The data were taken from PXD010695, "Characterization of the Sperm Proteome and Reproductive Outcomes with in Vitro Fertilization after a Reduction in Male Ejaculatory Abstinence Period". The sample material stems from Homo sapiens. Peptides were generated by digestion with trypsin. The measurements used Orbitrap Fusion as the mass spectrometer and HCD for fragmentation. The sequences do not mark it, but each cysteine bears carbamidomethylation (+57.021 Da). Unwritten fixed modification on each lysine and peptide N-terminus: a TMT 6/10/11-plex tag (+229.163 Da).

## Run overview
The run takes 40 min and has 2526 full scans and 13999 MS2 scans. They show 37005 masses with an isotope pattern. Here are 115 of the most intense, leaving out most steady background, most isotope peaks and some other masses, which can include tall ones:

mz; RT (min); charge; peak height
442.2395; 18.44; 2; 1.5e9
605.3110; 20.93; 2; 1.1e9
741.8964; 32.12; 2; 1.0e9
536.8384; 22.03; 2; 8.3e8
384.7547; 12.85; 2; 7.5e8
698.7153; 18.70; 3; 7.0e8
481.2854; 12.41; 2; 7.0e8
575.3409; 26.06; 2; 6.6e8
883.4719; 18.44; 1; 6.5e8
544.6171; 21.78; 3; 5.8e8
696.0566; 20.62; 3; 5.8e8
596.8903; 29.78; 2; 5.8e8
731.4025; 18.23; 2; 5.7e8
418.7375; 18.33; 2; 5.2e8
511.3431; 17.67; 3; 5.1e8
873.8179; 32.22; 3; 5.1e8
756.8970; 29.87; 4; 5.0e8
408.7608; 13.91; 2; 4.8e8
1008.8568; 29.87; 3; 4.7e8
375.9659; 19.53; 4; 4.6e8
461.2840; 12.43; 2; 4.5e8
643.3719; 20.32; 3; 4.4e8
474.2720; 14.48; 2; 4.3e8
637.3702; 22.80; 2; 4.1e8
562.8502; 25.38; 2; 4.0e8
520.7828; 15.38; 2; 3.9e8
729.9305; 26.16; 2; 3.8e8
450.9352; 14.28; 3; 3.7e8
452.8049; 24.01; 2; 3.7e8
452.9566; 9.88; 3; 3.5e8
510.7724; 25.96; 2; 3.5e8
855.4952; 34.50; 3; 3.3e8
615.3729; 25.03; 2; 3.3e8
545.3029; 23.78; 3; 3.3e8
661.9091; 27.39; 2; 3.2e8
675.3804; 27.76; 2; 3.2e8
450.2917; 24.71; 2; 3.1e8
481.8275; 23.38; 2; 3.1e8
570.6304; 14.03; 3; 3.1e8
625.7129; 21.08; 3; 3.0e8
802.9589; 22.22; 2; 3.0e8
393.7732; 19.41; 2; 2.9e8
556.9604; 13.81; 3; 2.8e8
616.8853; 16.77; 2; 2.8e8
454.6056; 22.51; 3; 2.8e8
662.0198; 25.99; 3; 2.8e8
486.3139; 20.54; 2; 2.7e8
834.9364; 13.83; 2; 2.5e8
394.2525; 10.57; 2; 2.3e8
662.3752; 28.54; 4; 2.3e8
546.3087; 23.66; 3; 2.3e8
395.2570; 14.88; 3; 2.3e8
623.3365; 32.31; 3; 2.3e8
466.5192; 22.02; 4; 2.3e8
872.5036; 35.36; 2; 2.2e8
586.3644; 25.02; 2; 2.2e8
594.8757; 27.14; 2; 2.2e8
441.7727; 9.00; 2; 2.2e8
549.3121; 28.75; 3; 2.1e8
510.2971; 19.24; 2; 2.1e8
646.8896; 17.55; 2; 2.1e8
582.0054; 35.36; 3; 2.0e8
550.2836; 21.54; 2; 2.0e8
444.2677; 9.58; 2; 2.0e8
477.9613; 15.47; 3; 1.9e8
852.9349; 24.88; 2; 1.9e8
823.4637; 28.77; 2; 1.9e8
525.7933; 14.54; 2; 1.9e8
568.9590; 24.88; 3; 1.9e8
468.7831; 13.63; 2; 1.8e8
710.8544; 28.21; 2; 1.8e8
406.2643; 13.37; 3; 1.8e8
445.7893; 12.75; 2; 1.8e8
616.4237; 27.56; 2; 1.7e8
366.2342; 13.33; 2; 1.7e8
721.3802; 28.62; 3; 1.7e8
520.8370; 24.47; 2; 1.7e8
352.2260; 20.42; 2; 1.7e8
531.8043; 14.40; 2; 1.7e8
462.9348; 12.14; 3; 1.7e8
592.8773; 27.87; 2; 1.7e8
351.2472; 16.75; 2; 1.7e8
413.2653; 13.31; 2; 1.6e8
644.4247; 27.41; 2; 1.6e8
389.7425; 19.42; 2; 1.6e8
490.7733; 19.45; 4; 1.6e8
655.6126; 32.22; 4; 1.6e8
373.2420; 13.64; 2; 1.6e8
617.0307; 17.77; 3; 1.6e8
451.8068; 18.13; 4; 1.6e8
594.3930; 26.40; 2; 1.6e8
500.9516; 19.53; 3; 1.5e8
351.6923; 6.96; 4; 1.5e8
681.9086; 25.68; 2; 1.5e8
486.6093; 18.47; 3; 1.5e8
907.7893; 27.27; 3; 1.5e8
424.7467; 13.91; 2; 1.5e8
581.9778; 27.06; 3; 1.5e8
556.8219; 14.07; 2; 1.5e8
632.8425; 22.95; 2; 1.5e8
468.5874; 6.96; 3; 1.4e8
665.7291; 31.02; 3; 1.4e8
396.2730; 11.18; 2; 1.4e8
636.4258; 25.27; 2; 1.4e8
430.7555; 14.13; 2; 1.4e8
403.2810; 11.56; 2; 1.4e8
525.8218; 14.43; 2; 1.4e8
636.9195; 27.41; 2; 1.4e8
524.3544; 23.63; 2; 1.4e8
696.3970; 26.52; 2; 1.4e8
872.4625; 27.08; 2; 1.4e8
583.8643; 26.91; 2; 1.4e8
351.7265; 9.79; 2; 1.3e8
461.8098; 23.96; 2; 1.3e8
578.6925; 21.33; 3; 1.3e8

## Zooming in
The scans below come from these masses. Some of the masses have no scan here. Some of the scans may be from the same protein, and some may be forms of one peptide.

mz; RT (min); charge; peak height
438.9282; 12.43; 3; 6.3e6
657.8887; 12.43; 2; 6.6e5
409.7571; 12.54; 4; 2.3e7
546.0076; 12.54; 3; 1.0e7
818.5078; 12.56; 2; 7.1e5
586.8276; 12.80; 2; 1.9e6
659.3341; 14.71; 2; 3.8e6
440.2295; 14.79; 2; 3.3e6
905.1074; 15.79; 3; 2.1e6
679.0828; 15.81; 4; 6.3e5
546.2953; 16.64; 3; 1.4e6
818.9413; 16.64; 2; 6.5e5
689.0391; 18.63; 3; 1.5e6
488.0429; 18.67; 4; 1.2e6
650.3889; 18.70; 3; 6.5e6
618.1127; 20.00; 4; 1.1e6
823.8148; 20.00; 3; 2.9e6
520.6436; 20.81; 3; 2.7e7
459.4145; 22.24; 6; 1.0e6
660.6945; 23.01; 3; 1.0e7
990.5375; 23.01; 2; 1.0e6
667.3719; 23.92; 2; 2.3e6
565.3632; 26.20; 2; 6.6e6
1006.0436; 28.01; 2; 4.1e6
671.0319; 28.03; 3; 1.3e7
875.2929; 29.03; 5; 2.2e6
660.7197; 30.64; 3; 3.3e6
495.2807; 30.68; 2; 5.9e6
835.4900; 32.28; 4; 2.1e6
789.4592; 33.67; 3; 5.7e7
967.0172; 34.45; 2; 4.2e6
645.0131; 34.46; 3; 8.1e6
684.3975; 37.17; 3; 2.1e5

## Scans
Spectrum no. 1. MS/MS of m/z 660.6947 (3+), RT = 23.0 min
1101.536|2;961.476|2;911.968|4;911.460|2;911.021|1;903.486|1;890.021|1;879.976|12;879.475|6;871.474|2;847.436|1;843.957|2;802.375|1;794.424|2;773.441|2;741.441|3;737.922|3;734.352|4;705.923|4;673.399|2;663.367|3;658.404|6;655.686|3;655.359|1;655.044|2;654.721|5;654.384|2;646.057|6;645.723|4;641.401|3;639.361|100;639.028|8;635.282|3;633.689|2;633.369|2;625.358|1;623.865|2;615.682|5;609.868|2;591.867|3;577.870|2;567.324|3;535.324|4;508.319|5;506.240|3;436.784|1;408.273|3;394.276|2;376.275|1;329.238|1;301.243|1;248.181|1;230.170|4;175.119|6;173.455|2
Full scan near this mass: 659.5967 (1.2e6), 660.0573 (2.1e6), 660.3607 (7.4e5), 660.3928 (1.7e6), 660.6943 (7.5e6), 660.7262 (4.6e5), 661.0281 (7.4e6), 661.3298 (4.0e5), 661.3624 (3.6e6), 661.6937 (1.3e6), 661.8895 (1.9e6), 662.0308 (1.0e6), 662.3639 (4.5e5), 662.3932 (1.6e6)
Identified fragments:
y1 175.119
whole tag 230.170
a1 301.243
b1 329.238
b3²⁺ 408.273
b4²⁺ 436.784
y4 506.240
b6²⁺ 567.324
b7²⁺ 623.865
y5 635.282
p-CH4SO³⁺ 639.361
b8²⁺ 673.399
y6 734.352
b9²⁺ 737.922
b10²⁺ 773.441
y7 847.436
b12²⁺ 903.486
y8 961.476
y10-CH4SO 1101.536
Possible identities:
#1 VKEGM[Oxidation]NIVEAMER [90%]
Protein: Peptidyl-prolyl cis-trans isomerase A (PPIA, P62937)

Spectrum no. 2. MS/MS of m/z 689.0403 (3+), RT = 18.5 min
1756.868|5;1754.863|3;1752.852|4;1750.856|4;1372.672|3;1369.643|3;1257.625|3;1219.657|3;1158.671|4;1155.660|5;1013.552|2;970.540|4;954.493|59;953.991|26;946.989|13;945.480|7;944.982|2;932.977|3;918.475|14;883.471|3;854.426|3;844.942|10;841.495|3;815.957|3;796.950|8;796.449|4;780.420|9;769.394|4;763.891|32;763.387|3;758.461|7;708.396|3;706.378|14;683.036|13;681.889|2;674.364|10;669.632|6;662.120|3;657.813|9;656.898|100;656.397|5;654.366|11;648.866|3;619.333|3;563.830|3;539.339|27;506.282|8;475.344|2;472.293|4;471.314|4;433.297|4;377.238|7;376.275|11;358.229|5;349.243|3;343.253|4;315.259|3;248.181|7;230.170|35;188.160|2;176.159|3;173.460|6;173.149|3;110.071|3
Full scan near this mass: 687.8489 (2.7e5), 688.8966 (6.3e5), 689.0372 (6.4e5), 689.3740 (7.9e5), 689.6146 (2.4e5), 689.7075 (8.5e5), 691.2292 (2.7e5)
Identified fragments:
whole tag 230.170
a1 349.243
y1 376.275
b1 377.238
b2 506.282
y2 539.339
y5²⁺ 563.830
b8²⁺ 648.866
y3 654.366
p-H2O³⁺ 683.036
b9²⁺ 706.378
y8²⁺ 708.396
b10²⁺ 763.891
y4 769.394
y10²⁺ 780.420
y11²⁺ 844.942
Possible identities:
#1 FEGSSTTKDDYK [99%]
Protein: Stabilizer of axonemal microtubules 1 (SAXO1, Q8IYX7)

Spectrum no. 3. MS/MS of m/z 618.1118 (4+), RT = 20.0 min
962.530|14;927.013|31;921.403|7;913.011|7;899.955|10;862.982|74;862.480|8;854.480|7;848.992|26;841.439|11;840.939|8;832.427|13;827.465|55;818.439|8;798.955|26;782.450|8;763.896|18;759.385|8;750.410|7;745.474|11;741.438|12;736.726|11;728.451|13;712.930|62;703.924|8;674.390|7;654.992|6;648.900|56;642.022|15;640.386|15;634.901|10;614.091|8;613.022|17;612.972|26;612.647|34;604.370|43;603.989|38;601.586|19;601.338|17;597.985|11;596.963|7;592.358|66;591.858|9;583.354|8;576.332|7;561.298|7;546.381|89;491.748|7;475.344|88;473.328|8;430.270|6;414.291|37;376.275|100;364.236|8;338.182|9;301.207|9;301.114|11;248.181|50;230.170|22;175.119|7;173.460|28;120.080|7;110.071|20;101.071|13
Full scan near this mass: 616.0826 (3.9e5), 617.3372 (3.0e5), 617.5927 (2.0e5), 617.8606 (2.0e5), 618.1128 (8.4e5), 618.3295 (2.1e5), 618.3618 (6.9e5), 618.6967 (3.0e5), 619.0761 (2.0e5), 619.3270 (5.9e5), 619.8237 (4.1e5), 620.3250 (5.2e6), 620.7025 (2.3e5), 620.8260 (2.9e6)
Identified fragments:
immonium Q 101.071
whole tag 230.170
int(QGD) 301.114
b1 301.207
y1 376.275
b2 414.291
y2 475.344
y3 546.381
b7-H2O²⁺ 583.354
b7²⁺ 592.358
b4 640.386
b8²⁺ 648.900
b9-H2O²⁺ 703.924
b9²⁺ 712.930
y5-NH3 728.451
b10²⁺ 741.438
y5 745.474
b11²⁺ 798.955
b12²⁺ 827.465
b13²⁺ 862.982
b14²⁺ 927.013
b15²⁺ 962.530
Possible identities:
#1 AIPEGEKIQGDGAQAAVK [99%]
Protein: Calcium/calmodulin-dependent protein kinase type IV (CAMK4, Q16566)

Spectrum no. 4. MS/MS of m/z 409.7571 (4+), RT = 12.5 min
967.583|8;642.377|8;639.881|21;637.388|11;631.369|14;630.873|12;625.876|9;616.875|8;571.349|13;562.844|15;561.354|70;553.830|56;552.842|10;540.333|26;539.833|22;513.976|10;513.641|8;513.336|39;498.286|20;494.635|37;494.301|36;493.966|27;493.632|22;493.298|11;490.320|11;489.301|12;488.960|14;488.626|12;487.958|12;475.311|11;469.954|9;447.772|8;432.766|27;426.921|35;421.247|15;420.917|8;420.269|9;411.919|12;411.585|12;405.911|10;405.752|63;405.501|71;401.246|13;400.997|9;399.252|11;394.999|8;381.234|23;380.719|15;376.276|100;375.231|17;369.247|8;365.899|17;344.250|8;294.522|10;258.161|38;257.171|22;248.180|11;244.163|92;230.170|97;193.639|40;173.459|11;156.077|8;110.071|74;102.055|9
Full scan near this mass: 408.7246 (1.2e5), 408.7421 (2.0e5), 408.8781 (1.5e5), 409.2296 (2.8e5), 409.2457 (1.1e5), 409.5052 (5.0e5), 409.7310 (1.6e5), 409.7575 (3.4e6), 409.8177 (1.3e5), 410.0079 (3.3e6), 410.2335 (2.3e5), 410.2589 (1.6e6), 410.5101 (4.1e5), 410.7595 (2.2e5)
Identified fragments:
immonium E 102.055
immonium H 110.071
b1²⁺ 193.639
whole tag 230.170
y2²⁺ 257.171
b2²⁺ 258.161
b5³⁺ 294.522
b7³⁺ 375.231
y1 376.276
p-NH3⁴⁺ 405.501
p-NH3⁴⁺+i 405.752
b8³⁺ 420.917
b5-NH3²⁺ 432.766
y5-NH3²⁺ 447.772
b2-NH3 498.286
y2 513.336
y7-NH3²⁺ 552.842
b7-NH3²⁺ 553.830
y7²⁺ 561.354
y8-H2O²⁺ 616.875
y8²⁺ 625.876
b8²⁺ 630.873
b8²⁺+i 631.369
y3 642.377
Possible identities:
#1 REPLRLEHK [99%]
Protein: Stabilizer of axonemal microtubules 1 (SAXO1, Q8IYX7)

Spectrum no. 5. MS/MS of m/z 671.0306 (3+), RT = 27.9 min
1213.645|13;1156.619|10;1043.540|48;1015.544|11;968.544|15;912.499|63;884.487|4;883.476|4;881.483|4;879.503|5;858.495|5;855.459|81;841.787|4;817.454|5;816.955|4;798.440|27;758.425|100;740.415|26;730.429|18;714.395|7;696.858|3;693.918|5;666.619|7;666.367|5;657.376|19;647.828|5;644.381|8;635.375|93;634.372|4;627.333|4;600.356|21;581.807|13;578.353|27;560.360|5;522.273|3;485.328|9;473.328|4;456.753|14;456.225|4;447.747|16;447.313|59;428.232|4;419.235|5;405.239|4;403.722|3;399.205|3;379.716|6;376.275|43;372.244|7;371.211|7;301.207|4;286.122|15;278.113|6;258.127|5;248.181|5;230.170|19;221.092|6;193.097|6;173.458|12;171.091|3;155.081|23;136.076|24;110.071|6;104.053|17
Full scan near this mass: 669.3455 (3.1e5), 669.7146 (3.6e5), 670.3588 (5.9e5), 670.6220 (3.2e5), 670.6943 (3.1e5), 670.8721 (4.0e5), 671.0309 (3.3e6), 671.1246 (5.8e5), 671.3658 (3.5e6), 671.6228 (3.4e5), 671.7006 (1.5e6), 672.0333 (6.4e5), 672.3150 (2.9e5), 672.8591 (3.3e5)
Identified fragments:
immonium M 104.053
immonium Y 136.076
int(PG) 155.081
int(GY-CO) 193.097
int(GY) 221.092
whole tag 230.170
int(GYG) 278.113
int(PGM) 286.122
b1 301.207
b2 372.244
y1 376.275
int(PGMI) 399.205
y6²⁺ 428.232
y2 447.313
int(PGMIG) 456.225
b3 485.328
y3 578.353
b4 600.356
y10²⁺ 627.333
y4 635.375
b5 657.376
a6 730.429
b6-H2O 740.415
b6 758.425
y5 798.440
y6 855.459
b8 912.499
y7 968.544
a9 1015.544
b9 1043.540
b10 1156.619
b11 1213.645
Possible identities:
#1 AALDGTPGMIGYGMAK [99%]
Protein: Dihydropteridine reductase (QDPR, P09417)

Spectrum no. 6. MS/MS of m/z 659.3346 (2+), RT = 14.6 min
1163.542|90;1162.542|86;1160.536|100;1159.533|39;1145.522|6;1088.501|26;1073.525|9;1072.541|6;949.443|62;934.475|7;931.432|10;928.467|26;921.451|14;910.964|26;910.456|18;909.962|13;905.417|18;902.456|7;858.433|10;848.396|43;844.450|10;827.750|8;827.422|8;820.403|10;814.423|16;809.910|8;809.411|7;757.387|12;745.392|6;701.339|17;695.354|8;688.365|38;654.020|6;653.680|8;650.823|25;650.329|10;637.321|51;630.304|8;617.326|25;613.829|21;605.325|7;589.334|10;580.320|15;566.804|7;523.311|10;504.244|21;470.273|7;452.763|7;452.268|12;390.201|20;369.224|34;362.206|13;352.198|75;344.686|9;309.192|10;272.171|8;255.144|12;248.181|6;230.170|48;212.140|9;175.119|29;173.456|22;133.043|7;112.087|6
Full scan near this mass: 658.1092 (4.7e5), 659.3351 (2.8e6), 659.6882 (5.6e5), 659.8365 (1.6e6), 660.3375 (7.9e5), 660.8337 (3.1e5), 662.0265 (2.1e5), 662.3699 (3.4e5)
Identified fragments:
immonium R-NH3 112.087
immonium C(cam) 133.043
y1 175.119
whole tag 230.170
y2-NH3 255.144
y2 272.171
y3-NH3 352.198
a1 362.206
y3 369.224
b1 390.201
y4 470.273
b2 504.244
a3 589.334
b3 617.326
y5 630.304
p-H2O²⁺ 650.329
p-NH3²⁺ 650.823
b4 688.365
y6 701.339
y7 814.423
a5 820.403
b5 848.396
y8-H2O 910.456
a6 921.451
y8 928.467
b6-H2O 931.432
b6 949.443
Possible identities:
#1 CNLACTPPR [99%]
Protein: Large proline-rich protein BAG6 (BAG6, P46379)

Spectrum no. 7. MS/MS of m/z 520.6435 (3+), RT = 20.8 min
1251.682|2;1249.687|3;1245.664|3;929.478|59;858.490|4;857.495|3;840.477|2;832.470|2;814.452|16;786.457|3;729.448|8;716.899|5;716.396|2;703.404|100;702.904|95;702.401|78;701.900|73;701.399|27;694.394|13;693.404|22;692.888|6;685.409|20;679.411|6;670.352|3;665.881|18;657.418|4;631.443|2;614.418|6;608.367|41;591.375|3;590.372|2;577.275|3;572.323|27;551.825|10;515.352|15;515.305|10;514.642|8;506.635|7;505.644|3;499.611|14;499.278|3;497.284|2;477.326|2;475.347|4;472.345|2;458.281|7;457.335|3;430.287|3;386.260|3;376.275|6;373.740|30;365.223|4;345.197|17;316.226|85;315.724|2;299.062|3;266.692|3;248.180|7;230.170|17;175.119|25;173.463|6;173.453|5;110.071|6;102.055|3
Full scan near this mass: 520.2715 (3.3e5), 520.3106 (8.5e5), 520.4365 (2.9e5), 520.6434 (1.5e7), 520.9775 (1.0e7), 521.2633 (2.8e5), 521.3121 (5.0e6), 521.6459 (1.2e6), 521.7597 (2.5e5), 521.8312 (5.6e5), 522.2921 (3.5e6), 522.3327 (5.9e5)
Identified fragments:
immonium E 102.055
y1 175.119
whole tag 230.170
y2²⁺ 266.692
y3²⁺ 316.226
b1 345.197
y4-NH3²⁺ 365.223
y4²⁺ 373.740
a2 430.287
int(VK) 457.335
b2 458.281
p-H2O³⁺ 514.642
b3 515.305
y2-NH3 515.352
y8²⁺ 551.825
b4 572.323
y9²⁺ 608.367
y3-NH3 614.418
y3 631.443
a5 657.418
b5 685.409
b9²⁺ 693.404
int(EDVK) 701.399
y4-NH3 729.448
a6 786.457
b6 814.452
y5-NH3 858.490
b7 929.478
Possible identities:
#1 DIGGLEDVKR [99%]
Protein: Transitional endoplasmic reticulum ATPase (VCP, P55072)

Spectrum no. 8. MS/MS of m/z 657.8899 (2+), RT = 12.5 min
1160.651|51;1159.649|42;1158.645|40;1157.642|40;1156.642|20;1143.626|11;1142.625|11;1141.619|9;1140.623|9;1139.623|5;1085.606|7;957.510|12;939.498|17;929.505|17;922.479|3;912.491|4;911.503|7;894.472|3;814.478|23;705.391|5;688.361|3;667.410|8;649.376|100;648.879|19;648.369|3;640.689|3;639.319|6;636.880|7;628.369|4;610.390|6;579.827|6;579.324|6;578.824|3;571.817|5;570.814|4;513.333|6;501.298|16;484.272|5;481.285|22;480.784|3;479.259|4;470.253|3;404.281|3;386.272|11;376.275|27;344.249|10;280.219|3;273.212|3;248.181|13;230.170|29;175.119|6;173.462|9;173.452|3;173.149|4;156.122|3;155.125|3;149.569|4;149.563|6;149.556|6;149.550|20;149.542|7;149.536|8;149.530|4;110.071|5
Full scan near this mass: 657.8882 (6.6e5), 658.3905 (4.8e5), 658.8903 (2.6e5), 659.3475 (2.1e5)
Identified fragments:
immonium H 110.071
whole tag 230.170
y1 376.275
b1 386.272
b6²⁺ 470.253
b2-NH3 484.272
b2 501.298
y2 513.333
y3 610.390
b3 648.369
p-H2O²⁺ 648.879
p-NH3²⁺ 649.376
y4 667.410
b4-NH3 688.361
b4 705.391
y5 814.478
y6-H2O 911.503
b6-NH3 922.479
y6 929.505
b6 939.498
Possible identities:
#1 RDFGPHK [99%]
Protein: Stabilizer of axonemal microtubules 1 (SAXO1, Q8IYX7)

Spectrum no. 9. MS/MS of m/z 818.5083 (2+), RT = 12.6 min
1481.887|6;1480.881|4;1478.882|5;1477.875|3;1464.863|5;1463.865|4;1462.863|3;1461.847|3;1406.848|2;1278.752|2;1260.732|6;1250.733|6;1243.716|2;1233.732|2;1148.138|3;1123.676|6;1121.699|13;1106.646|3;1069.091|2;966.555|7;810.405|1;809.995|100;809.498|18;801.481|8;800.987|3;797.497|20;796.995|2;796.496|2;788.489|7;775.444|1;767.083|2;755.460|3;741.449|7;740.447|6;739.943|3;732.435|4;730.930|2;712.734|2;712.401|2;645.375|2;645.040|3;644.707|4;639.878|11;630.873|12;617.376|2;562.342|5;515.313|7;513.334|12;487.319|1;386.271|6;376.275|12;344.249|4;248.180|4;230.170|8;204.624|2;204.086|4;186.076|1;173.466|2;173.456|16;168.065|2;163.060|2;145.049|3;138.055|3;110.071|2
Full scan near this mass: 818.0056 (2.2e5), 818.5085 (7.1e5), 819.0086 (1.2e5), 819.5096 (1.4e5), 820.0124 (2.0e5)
Same neutral mass as scan 4, in a different charge state and at about the same time. The peaks in common include scan 4's b8²⁺, y1 and y2.
Identified fragments:
immonium H 110.071
whole tag 230.170
y1 376.275
b1 386.271
a2 487.319
y2 513.334
b2 515.313
b7²⁺ 562.342
b8²⁺ 630.873
y4 755.460
p-H2O²⁺ 809.498
p-NH3²⁺ 809.995
b7-NH3 1106.646
y7 1121.699
b7 1123.676
b8-NH3 1243.716
y8 1250.733
b8 1260.732
Possible identities:
#1 REPLRLEHK [95%]
Protein: Stabilizer of axonemal microtubules 1 (SAXO1, Q8IYX7)

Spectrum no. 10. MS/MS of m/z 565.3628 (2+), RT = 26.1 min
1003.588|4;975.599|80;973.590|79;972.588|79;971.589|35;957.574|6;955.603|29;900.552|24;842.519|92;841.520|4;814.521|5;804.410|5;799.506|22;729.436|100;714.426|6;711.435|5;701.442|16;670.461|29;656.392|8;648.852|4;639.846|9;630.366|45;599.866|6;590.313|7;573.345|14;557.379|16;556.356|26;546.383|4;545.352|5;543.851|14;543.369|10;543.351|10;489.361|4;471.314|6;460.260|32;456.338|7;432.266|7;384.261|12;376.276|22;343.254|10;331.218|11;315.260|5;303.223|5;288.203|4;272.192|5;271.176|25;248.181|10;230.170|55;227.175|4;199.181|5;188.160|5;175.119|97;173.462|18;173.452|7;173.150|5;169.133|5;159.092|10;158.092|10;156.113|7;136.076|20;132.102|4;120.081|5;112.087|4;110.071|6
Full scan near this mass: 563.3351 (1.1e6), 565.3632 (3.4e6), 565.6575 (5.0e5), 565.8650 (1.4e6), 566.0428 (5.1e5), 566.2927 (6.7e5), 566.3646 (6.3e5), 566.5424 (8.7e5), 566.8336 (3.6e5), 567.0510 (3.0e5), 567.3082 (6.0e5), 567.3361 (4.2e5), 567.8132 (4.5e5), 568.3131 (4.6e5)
Identified fragments:
immonium R-NH3 112.087
y1-NH3 158.092
y1 175.119
int(LL-CO) 199.181
int(LL) 227.175
whole tag 230.170
y2-NH3 271.176
y2 288.203
a1 303.223
b1 331.218
y3-NH3 384.261
a2 432.266
b2 460.260
a3 545.352
p-H2O²⁺ 556.356
y5 557.379
b3 573.345
b4 630.366
y6 670.461
a5 701.442
b5 729.436
y7 799.506
a6 814.521
b6 842.519
b7 955.603
Possible identities:
#1 TEIGVLLR [99%]
Protein: Calcium/calmodulin-dependent protein kinase type IV (CAMK4, Q16566)

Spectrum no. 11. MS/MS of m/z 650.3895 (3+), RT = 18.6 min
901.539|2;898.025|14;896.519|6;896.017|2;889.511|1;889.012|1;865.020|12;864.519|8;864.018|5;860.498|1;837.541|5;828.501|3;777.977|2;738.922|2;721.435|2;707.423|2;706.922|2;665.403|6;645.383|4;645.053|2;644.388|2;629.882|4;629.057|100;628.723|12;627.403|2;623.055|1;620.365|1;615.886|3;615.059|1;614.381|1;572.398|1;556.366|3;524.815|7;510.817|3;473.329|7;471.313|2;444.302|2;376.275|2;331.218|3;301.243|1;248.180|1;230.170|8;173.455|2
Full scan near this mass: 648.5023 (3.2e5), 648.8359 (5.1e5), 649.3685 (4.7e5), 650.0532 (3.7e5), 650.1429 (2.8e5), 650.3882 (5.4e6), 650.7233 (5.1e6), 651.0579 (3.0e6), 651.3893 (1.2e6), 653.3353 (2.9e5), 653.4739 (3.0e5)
Identified fragments:
whole tag 230.170
b1 331.218
y1 376.275
b2 444.302
y2 473.329
b5²⁺ 524.815
y3-CH4SO 556.366
y3 620.365
y4-CH4SO 627.403
p-CH4SO³⁺ 629.057
b7²⁺ 629.882
p-H2O³⁺ 644.388
b8²⁺ 665.403
b9²⁺ 738.922
y6-CH4SO 837.541
y6 901.539
Possible identities:
#1 TISCKPLAM[Oxidation]PK [90%]
Protein: Stabilizer of axonemal microtubules 1 (SAXO1, Q8IYX7)

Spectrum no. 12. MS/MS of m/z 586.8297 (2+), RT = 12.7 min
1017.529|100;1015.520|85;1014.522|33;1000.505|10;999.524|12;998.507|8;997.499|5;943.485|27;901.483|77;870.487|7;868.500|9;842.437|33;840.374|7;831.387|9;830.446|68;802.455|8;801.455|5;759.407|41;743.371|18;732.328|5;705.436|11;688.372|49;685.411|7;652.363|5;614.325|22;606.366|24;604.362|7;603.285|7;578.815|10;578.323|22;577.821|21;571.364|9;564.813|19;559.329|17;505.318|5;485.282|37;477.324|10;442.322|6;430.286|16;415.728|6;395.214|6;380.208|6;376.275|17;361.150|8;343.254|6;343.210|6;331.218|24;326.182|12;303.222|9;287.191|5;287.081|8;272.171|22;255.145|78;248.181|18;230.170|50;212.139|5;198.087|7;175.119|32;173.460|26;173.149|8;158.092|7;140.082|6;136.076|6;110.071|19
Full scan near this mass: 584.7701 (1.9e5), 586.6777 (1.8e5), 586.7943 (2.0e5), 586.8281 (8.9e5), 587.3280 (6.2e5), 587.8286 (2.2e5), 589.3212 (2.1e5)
Identified fragments:
y1-NH3 158.092
y1 175.119
whole tag 230.170
y2-NH3 255.145
y2 272.171
a1 303.222
y3-NH3 326.182
b1 331.218
y3 343.210
b2 430.286
y5 485.282
b3 559.329
p-H2O²⁺ 577.821
p-H2O²⁺+i 578.323
y6 614.325
b4 688.372
y7 743.371
b5 759.407
a6 802.455
b6 830.446
y8 842.437
b7 901.483
Possible identities:
#1 TVEEAAAPR [99%]
Protein: Calcium/calmodulin-dependent protein kinase type IV (CAMK4, Q16566)

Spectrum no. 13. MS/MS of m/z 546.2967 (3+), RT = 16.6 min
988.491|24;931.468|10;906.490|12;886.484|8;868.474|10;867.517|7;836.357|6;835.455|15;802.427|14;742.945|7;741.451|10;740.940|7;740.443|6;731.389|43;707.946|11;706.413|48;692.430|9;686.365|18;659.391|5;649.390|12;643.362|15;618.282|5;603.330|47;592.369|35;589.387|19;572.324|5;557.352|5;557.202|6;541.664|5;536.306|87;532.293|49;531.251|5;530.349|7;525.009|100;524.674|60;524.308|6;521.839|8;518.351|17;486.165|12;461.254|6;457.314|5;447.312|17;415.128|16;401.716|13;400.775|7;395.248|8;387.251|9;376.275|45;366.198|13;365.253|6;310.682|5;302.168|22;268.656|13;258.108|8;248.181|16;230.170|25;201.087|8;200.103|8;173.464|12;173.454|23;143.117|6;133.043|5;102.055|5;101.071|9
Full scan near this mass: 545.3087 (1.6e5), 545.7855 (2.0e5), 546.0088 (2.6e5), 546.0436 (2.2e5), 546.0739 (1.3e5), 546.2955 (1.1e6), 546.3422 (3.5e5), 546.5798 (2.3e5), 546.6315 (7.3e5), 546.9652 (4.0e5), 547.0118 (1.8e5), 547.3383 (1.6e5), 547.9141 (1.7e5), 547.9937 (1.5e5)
Identified fragments:
immonium Q 101.071
immonium E 102.055
immonium C(cam) 133.043
whole tag 230.170
int(AEG) 258.108
y2²⁺ 268.656
y1 376.275
b3 461.254
b4 532.293
y2 536.306
b5 603.330
y3 649.390
y4 706.413
b6 731.389
b7 802.427
y5 835.455
y6 906.490
b8 931.468
b9 988.491
Possible identities:
#1 SGSAAQAEGLCK [99%]
Protein: Dol-P-Man:Man(5)GlcNAc(2)-PP-Dol alpha-1,3-mannosyltransferase (ALG3, Q92685)

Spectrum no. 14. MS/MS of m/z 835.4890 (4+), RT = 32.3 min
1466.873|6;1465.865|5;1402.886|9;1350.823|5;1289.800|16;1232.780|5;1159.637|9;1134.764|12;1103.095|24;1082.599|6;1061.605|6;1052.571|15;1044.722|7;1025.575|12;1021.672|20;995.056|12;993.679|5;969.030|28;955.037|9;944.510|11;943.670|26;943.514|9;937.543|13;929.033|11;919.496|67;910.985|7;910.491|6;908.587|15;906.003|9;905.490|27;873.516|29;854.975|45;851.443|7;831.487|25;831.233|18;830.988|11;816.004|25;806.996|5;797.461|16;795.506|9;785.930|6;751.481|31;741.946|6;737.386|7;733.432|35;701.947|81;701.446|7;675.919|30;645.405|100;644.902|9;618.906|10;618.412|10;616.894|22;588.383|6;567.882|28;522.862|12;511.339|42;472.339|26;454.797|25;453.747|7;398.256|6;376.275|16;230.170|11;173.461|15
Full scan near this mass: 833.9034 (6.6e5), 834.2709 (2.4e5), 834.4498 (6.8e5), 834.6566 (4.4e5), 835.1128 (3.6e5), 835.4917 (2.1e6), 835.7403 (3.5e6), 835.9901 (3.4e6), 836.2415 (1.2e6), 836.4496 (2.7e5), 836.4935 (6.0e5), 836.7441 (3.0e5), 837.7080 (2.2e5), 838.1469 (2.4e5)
Identified fragments:
whole tag 230.170
y1 376.275
b5²⁺ 398.256
b6²⁺ 454.797
y4²⁺ 472.339
b7²⁺ 511.339
y5²⁺ 522.862
b8²⁺ 567.882
y6²⁺ 588.383
y7²⁺ 616.894
y8²⁺ 645.405
b10²⁺ 675.919
y9²⁺ 701.947
b11²⁺ 733.432
y10²⁺ 751.481
b5 795.506
b12²⁺ 797.461
y11-H2O²⁺ 806.996
y11²⁺ 816.004
p-H2O⁴⁺ 830.988
p-NH3⁴⁺ 831.233
p-NH3⁴⁺+i 831.487
b13²⁺ 854.975
y12²⁺ 873.516
b6 908.587
b14-H2O²⁺ 910.491
b14-NH3²⁺ 910.985
b14²⁺ 919.496
y13-NH3²⁺ 929.033
y13²⁺ 937.543
y4 943.670
b15²⁺ 969.030
a7 993.679
y14²⁺ 995.056
b7 1021.672
b16²⁺ 1025.575
y5 1044.722
y15²⁺ 1052.571
b18²⁺ 1082.599
y16²⁺ 1103.095
b8 1134.764
y17²⁺ 1159.637
y7 1232.780
y8 1289.800
b10 1350.823
y9 1402.886
b11 1465.865
b11+i 1466.873
Possible identities:
#1 RPNVVLLLTDDQDEVLGGMTPLKK [99%]
Protein: N-acetylglucosamine-6-sulfatase (GNS, P15586)

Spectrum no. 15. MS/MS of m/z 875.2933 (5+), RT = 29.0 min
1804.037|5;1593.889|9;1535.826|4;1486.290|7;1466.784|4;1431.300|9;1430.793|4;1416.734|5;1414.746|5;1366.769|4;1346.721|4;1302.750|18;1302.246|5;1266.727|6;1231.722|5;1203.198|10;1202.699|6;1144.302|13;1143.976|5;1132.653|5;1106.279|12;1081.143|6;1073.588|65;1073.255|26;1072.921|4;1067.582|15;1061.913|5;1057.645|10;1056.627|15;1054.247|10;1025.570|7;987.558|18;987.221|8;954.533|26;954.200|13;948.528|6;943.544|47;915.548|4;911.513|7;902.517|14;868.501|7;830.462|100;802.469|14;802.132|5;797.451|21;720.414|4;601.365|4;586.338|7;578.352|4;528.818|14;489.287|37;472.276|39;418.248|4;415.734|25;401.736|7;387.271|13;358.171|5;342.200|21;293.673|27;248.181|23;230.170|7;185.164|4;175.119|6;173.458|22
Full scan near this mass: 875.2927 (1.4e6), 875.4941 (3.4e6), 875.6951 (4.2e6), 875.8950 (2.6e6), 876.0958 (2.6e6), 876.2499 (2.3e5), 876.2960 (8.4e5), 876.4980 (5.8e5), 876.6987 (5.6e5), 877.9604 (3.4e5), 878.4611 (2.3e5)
Identified fragments: none
Possible identities: none found

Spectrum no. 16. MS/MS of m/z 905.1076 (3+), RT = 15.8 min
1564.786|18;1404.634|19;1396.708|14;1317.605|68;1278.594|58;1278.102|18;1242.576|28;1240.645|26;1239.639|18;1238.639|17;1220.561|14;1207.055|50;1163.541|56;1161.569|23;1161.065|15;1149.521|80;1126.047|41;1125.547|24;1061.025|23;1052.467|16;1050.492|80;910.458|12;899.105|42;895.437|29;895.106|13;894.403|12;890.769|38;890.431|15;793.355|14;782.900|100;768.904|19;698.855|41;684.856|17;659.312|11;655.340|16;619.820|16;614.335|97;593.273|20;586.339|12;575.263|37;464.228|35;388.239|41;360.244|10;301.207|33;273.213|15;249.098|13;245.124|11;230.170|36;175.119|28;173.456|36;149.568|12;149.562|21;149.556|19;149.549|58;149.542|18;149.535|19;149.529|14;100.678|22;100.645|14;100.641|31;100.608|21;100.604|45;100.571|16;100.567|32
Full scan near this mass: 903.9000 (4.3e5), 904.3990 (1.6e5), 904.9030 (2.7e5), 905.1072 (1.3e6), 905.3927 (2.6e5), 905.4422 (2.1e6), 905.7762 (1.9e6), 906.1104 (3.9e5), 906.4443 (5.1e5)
Identified fragments:
y1 175.119
whole tag 230.170
y2-NH3 245.124
a1 273.213
b1 301.207
a2 360.244
b2 388.239
y4 464.228
y11²⁺ 575.263
a4 586.339
y5 593.273
b4 614.335
b9²⁺ 619.820
b10²⁺ 655.340
y13²⁺ 659.312
b11²⁺ 698.855
b13²⁺ 782.900
y7 793.355
y8 894.403
p-H2O³⁺ 899.105
b16²⁺ 910.458
y20²⁺ 1050.492
y10 1052.467
b19²⁺ 1061.025
b20²⁺ 1125.547
b20²⁺+i 1126.047
y11 1149.521
b21²⁺ 1161.065
b21²⁺+i 1161.569
y22²⁺ 1163.541
y23²⁺ 1207.055
y12 1220.561
b9 1238.639
b9+i 1239.639
b9+2i 1240.645
y13 1317.605
b11 1396.708
y14 1404.634
b13 1564.786
Possible identities:
#1 ASPEPQRENASPAPGTTAEEAMSR [99%]
Protein: Large proline-rich protein BAG6 (BAG6, P46379)

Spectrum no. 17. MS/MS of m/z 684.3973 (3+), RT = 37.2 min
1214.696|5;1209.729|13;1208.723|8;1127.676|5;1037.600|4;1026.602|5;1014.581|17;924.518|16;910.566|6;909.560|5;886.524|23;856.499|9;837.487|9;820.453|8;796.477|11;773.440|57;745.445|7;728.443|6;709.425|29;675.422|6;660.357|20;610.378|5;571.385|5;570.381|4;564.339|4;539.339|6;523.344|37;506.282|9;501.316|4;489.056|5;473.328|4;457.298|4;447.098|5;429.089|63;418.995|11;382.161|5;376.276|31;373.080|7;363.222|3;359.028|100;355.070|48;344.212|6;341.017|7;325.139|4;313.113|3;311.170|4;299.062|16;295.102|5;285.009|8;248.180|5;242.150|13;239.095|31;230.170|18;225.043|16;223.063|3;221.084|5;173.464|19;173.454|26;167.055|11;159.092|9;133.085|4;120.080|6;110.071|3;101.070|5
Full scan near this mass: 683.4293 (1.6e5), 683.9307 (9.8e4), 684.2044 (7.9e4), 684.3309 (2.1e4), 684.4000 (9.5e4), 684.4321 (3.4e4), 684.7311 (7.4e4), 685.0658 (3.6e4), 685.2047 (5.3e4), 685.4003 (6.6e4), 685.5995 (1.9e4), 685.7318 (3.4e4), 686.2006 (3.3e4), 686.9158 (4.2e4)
Identified fragments:
immonium Q 101.070
immonium F 120.080
immonium W 159.092
whole tag 230.170
y1 376.276
b2 506.282
y2 523.344
b4 660.357
y3 709.425
a5 745.445
b5 773.440
y4-NH3 820.453
y4 837.487
b6 886.524
y5 924.518
b7 1014.581
y6 1037.600
b8 1127.676
b9 1214.696
Possible identities:
#1 FEPGILQLSQWFK [99%]
Protein: Prostaglandin reductase 2 (PTGR2, Q8N8N7)

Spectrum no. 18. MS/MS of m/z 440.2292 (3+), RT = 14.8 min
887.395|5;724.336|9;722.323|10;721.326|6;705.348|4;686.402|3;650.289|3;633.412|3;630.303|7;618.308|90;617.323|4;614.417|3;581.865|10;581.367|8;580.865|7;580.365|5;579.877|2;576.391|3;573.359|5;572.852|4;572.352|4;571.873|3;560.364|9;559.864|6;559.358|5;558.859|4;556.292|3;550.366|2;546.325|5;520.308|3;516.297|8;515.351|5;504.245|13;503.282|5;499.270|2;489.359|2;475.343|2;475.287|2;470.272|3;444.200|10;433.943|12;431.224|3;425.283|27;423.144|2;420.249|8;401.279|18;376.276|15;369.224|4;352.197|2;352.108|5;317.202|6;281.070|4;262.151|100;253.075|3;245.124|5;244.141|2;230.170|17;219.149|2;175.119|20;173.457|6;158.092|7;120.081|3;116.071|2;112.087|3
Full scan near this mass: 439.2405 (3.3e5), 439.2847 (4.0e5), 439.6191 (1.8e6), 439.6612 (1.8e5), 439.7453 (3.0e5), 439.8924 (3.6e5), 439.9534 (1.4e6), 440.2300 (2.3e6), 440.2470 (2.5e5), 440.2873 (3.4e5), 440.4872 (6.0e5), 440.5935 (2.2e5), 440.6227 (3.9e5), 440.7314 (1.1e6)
Identified fragments:
immonium R-NH3 112.087
y1-NH3 158.092
y1 175.119
whole tag 230.170
y3-NH3 352.197
y3 369.224
y4 470.272
b2 504.245
b3 617.323
y5 630.303
Possible identities:
#1 CNLACTPPR isolated at M+1 [80%]
Protein: Large proline-rich protein BAG6 (BAG6, P46379), if the peptide is right

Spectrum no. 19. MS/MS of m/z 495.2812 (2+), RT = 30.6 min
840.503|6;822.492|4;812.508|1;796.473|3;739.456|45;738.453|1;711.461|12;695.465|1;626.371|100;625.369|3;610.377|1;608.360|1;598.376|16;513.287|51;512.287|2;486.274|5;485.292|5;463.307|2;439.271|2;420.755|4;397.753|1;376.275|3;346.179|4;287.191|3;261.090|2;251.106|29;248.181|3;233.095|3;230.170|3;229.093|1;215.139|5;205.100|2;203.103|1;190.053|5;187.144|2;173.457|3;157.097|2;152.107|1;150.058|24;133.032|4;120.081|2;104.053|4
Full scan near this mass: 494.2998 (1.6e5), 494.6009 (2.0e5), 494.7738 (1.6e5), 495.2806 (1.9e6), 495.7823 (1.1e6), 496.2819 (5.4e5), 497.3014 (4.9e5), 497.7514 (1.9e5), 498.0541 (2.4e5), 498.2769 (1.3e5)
Identified fragments:
immonium M 104.053
y1 150.058
int(LT-CO) 187.144
int(LT) 215.139
whole tag 230.170
y2-H2O 233.095
y2 251.106
b1 287.191
y3-H2O 346.179
a3 485.292
p-H2O²⁺ 486.274
b3 513.287
a4 598.376
b4-H2O 608.360
b4 626.371
a5 711.461
b5 739.456
a6 812.508
b6-H2O 822.492
b6 840.503
Possible identities:
#1 GPELLTM [98%]
Protein: Transitional endoplasmic reticulum ATPase (VCP, P55072)

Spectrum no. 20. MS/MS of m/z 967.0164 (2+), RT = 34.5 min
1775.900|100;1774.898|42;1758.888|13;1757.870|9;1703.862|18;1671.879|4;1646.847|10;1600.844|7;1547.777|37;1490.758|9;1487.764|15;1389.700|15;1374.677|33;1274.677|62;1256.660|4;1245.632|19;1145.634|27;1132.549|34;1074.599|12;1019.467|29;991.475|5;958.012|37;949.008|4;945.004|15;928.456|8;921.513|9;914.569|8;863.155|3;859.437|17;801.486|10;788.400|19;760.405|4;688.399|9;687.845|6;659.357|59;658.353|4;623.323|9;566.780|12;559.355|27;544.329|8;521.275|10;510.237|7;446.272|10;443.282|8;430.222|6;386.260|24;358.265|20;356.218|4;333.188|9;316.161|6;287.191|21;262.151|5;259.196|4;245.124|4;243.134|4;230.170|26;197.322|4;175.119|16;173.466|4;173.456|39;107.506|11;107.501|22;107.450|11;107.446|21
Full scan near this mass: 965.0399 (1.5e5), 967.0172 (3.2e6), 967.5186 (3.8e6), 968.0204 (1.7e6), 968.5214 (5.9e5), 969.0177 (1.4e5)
Identified fragments:
y1 175.119
whole tag 230.170
int(IE) 243.134
y2-NH3 245.124
a1 259.196
y2 262.151
b1 287.191
y3-NH3 316.161
y3 333.188
int(LIE) 356.218
a2 358.265
b2 386.260
b3 443.282
y4 446.272
b4 544.329
y5 559.355
b5 659.357
y6 688.399
a6 760.405
b6 788.400
y7 801.486
b7 859.437
y8 914.569
p-H2O²⁺ 958.012
a8 991.475
b8 1019.467
y9 1074.599
b9 1132.549
y10 1145.634
b10 1245.632
y11-H2O 1256.660
y11 1274.677
b11 1374.677
y12 1389.700
b12 1487.764
y13 1490.758
y14 1547.777
b13 1600.844
y15 1646.847
b14 1671.879
Possible identities:
#1 GVGTDEACLIEILASR [99%]
Protein: Annexin A11 (ANXA11, P50995)

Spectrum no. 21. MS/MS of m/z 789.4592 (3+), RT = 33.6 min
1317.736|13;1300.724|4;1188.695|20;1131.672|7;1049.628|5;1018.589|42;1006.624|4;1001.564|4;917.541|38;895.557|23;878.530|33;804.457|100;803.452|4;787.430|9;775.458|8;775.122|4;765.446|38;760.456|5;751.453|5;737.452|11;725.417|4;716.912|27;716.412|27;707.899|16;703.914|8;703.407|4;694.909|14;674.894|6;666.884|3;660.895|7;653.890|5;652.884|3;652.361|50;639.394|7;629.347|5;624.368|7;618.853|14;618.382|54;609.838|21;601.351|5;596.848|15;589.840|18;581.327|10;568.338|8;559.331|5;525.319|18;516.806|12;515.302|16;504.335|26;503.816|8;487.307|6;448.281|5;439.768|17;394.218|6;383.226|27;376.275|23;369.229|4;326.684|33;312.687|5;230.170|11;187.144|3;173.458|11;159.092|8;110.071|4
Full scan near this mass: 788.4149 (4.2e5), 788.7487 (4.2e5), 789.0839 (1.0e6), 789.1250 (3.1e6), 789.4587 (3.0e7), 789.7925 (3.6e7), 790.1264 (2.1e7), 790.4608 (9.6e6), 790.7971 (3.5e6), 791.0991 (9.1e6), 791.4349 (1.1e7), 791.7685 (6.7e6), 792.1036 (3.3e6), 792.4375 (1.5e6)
Identified fragments: none
Possible identities: no peptide assigned

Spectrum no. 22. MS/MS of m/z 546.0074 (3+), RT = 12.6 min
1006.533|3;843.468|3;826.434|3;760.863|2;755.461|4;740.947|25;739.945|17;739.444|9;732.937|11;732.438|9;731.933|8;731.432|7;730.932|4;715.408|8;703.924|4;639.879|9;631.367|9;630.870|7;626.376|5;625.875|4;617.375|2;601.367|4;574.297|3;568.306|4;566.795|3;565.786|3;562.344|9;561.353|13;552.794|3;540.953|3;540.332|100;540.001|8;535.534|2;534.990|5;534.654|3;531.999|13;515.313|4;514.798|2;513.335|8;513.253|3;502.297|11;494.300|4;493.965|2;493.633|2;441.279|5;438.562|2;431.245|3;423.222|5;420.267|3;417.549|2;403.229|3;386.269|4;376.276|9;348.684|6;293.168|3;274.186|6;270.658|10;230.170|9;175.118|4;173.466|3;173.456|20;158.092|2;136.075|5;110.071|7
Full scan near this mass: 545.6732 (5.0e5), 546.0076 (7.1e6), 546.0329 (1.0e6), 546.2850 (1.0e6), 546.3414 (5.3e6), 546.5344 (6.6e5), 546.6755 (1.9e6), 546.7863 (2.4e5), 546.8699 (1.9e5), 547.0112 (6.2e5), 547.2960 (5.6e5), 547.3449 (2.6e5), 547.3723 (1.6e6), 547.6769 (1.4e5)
Same neutral mass as scan 4, in a different charge state and at about the same time. Shared peaks include scan 4's b8²⁺, y1, y2, y7²⁺ and y8²⁺.
Identified fragments:
immonium H 110.071
whole tag 230.170
y1 376.276
b1 386.269
b5²⁺ 441.279
y2 513.335
b2 515.313
p-H2O³⁺ 540.001
p-NH3³⁺ 540.332
y7²⁺ 561.353
b7²⁺ 562.344
y8²⁺ 625.875
y8²⁺+i 626.376
b8²⁺ 630.870
b8²⁺+i 631.367
y4 755.461
Possible identities:
#1 REPLRLEHK [95%]
Protein: Stabilizer of axonemal microtubules 1 (SAXO1, Q8IYX7)

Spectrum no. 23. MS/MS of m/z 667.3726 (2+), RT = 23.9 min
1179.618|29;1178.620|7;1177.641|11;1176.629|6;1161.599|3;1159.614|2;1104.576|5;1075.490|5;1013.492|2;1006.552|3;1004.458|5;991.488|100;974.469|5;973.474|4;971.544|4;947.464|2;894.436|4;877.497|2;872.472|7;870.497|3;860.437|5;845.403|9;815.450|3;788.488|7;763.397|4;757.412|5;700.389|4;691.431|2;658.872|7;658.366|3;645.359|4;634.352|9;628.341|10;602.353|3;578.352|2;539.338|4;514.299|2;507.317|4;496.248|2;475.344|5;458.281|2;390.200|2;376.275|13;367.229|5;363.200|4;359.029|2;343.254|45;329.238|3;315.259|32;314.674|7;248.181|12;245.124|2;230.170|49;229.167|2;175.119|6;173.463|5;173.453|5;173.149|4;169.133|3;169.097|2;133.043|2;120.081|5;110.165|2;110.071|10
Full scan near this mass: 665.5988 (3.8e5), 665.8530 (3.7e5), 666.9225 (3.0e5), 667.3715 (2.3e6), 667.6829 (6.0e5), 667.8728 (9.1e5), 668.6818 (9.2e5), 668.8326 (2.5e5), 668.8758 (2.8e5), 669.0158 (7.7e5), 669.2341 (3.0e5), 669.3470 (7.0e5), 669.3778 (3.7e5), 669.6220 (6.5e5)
Identified fragments:
y1 175.119
whole tag 230.170
y2-NH3 245.124
a1 315.259
b1 343.254
y3 363.200
y9²⁺ 496.248
y6 634.352
p-H2O²⁺ 658.366
b4 700.389
b5 757.412
y7 763.397
b6 870.497
y8 894.436
b7 971.544
y9-H2O 973.474
y9-NH3 974.469
y9 991.488
b9 1159.614
Possible identities:
#1 IPMEGLTTSR [99%]
Protein: Stabilizer of axonemal microtubules 1 (SAXO1, Q8IYX7)

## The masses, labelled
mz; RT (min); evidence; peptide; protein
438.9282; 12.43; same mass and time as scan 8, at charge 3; RDFGPHK; SAXO1
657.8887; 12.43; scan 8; RDFGPHK; SAXO1
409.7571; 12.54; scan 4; REPLRLEHK; SAXO1
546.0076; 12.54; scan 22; REPLRLEHK; SAXO1
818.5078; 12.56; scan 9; REPLRLEHK; SAXO1
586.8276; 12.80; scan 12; TVEEAAAPR; CAMK4
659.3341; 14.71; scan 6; CNLACTPPR; BAG6
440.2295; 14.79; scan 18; CNLACTPPR isolated at M+1 (uncertain); BAG6, if the peptide is right
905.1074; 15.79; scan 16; ASPEPQRENASPAPGTTAEEAMSR; BAG6
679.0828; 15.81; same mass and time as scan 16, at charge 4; ASPEPQRENASPAPGTTAEEAMSR; BAG6
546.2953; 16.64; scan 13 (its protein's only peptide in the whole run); SGSAAQAEGLCK; ALG3 (rests on one peptide)
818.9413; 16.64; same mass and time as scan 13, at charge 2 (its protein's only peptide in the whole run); SGSAAQAEGLCK; ALG3 (rests on one peptide)
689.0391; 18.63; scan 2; FEGSSTTKDDYK; SAXO1
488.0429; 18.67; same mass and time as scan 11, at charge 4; TISCKPLAM[Oxidation]PK; SAXO1
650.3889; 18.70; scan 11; TISCKPLAM[Oxidation]PK; SAXO1
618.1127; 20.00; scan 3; AIPEGEKIQGDGAQAAVK; CAMK4
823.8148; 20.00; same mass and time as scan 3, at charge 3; AIPEGEKIQGDGAQAAVK; CAMK4
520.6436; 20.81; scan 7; DIGGLEDVKR; VCP
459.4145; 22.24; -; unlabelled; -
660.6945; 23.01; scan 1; VKEGM[Oxidation]NIVEAMER; PPIA
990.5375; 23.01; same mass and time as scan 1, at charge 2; VKEGM[Oxidation]NIVEAMER; PPIA
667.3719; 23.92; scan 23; IPMEGLTTSR; SAXO1
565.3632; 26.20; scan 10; TEIGVLLR; CAMK4
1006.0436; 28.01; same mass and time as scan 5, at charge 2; AALDGTPGMIGYGMAK; QDPR
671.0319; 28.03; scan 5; AALDGTPGMIGYGMAK; QDPR
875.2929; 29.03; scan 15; unlabelled; -
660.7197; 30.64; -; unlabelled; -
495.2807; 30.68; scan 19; GPELLTM; VCP
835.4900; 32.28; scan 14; RPNVVLLLTDDQDEVLGGMTPLKK; GNS
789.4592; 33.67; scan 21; unlabelled; -
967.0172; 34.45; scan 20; GVGTDEACLIEILASR; ANXA11
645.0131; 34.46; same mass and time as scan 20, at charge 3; GVGTDEACLIEILASR; ANXA11
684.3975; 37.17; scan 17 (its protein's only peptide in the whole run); FEPGILQLSQWFK; PTGR2 (rests on one peptide)

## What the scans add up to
- Scans 2, 4, 8, 9, 11, 22 and 23: 5 peptides of Stabilizer of axonemal microtubules 1 (SAXO1, Q8IYX7). These scans cover residues 64-80, 151-159, 185-195 and 334-345 of its 474 residues.
- Scans 3, 10 and 12: 3 peptides of Calcium/calmodulin-dependent protein kinase type IV (CAMK4, Q16566). These scans cover residues 88-95, 371-388 and 443-451 of its 473 residues.
- Scans 6 and 16: 2 peptides of Large proline-rich protein BAG6 (BAG6, P46379). These scans cover residues 345-353 and 963-986 of its 1132 residues. Scan 18 may belong here too.
- Scans 7 and 19: 2 peptides of Transitional endoplasmic reticulum ATPase (VCP, P55072). These scans cover residues 478-487 and 544-550 of its 806 residues.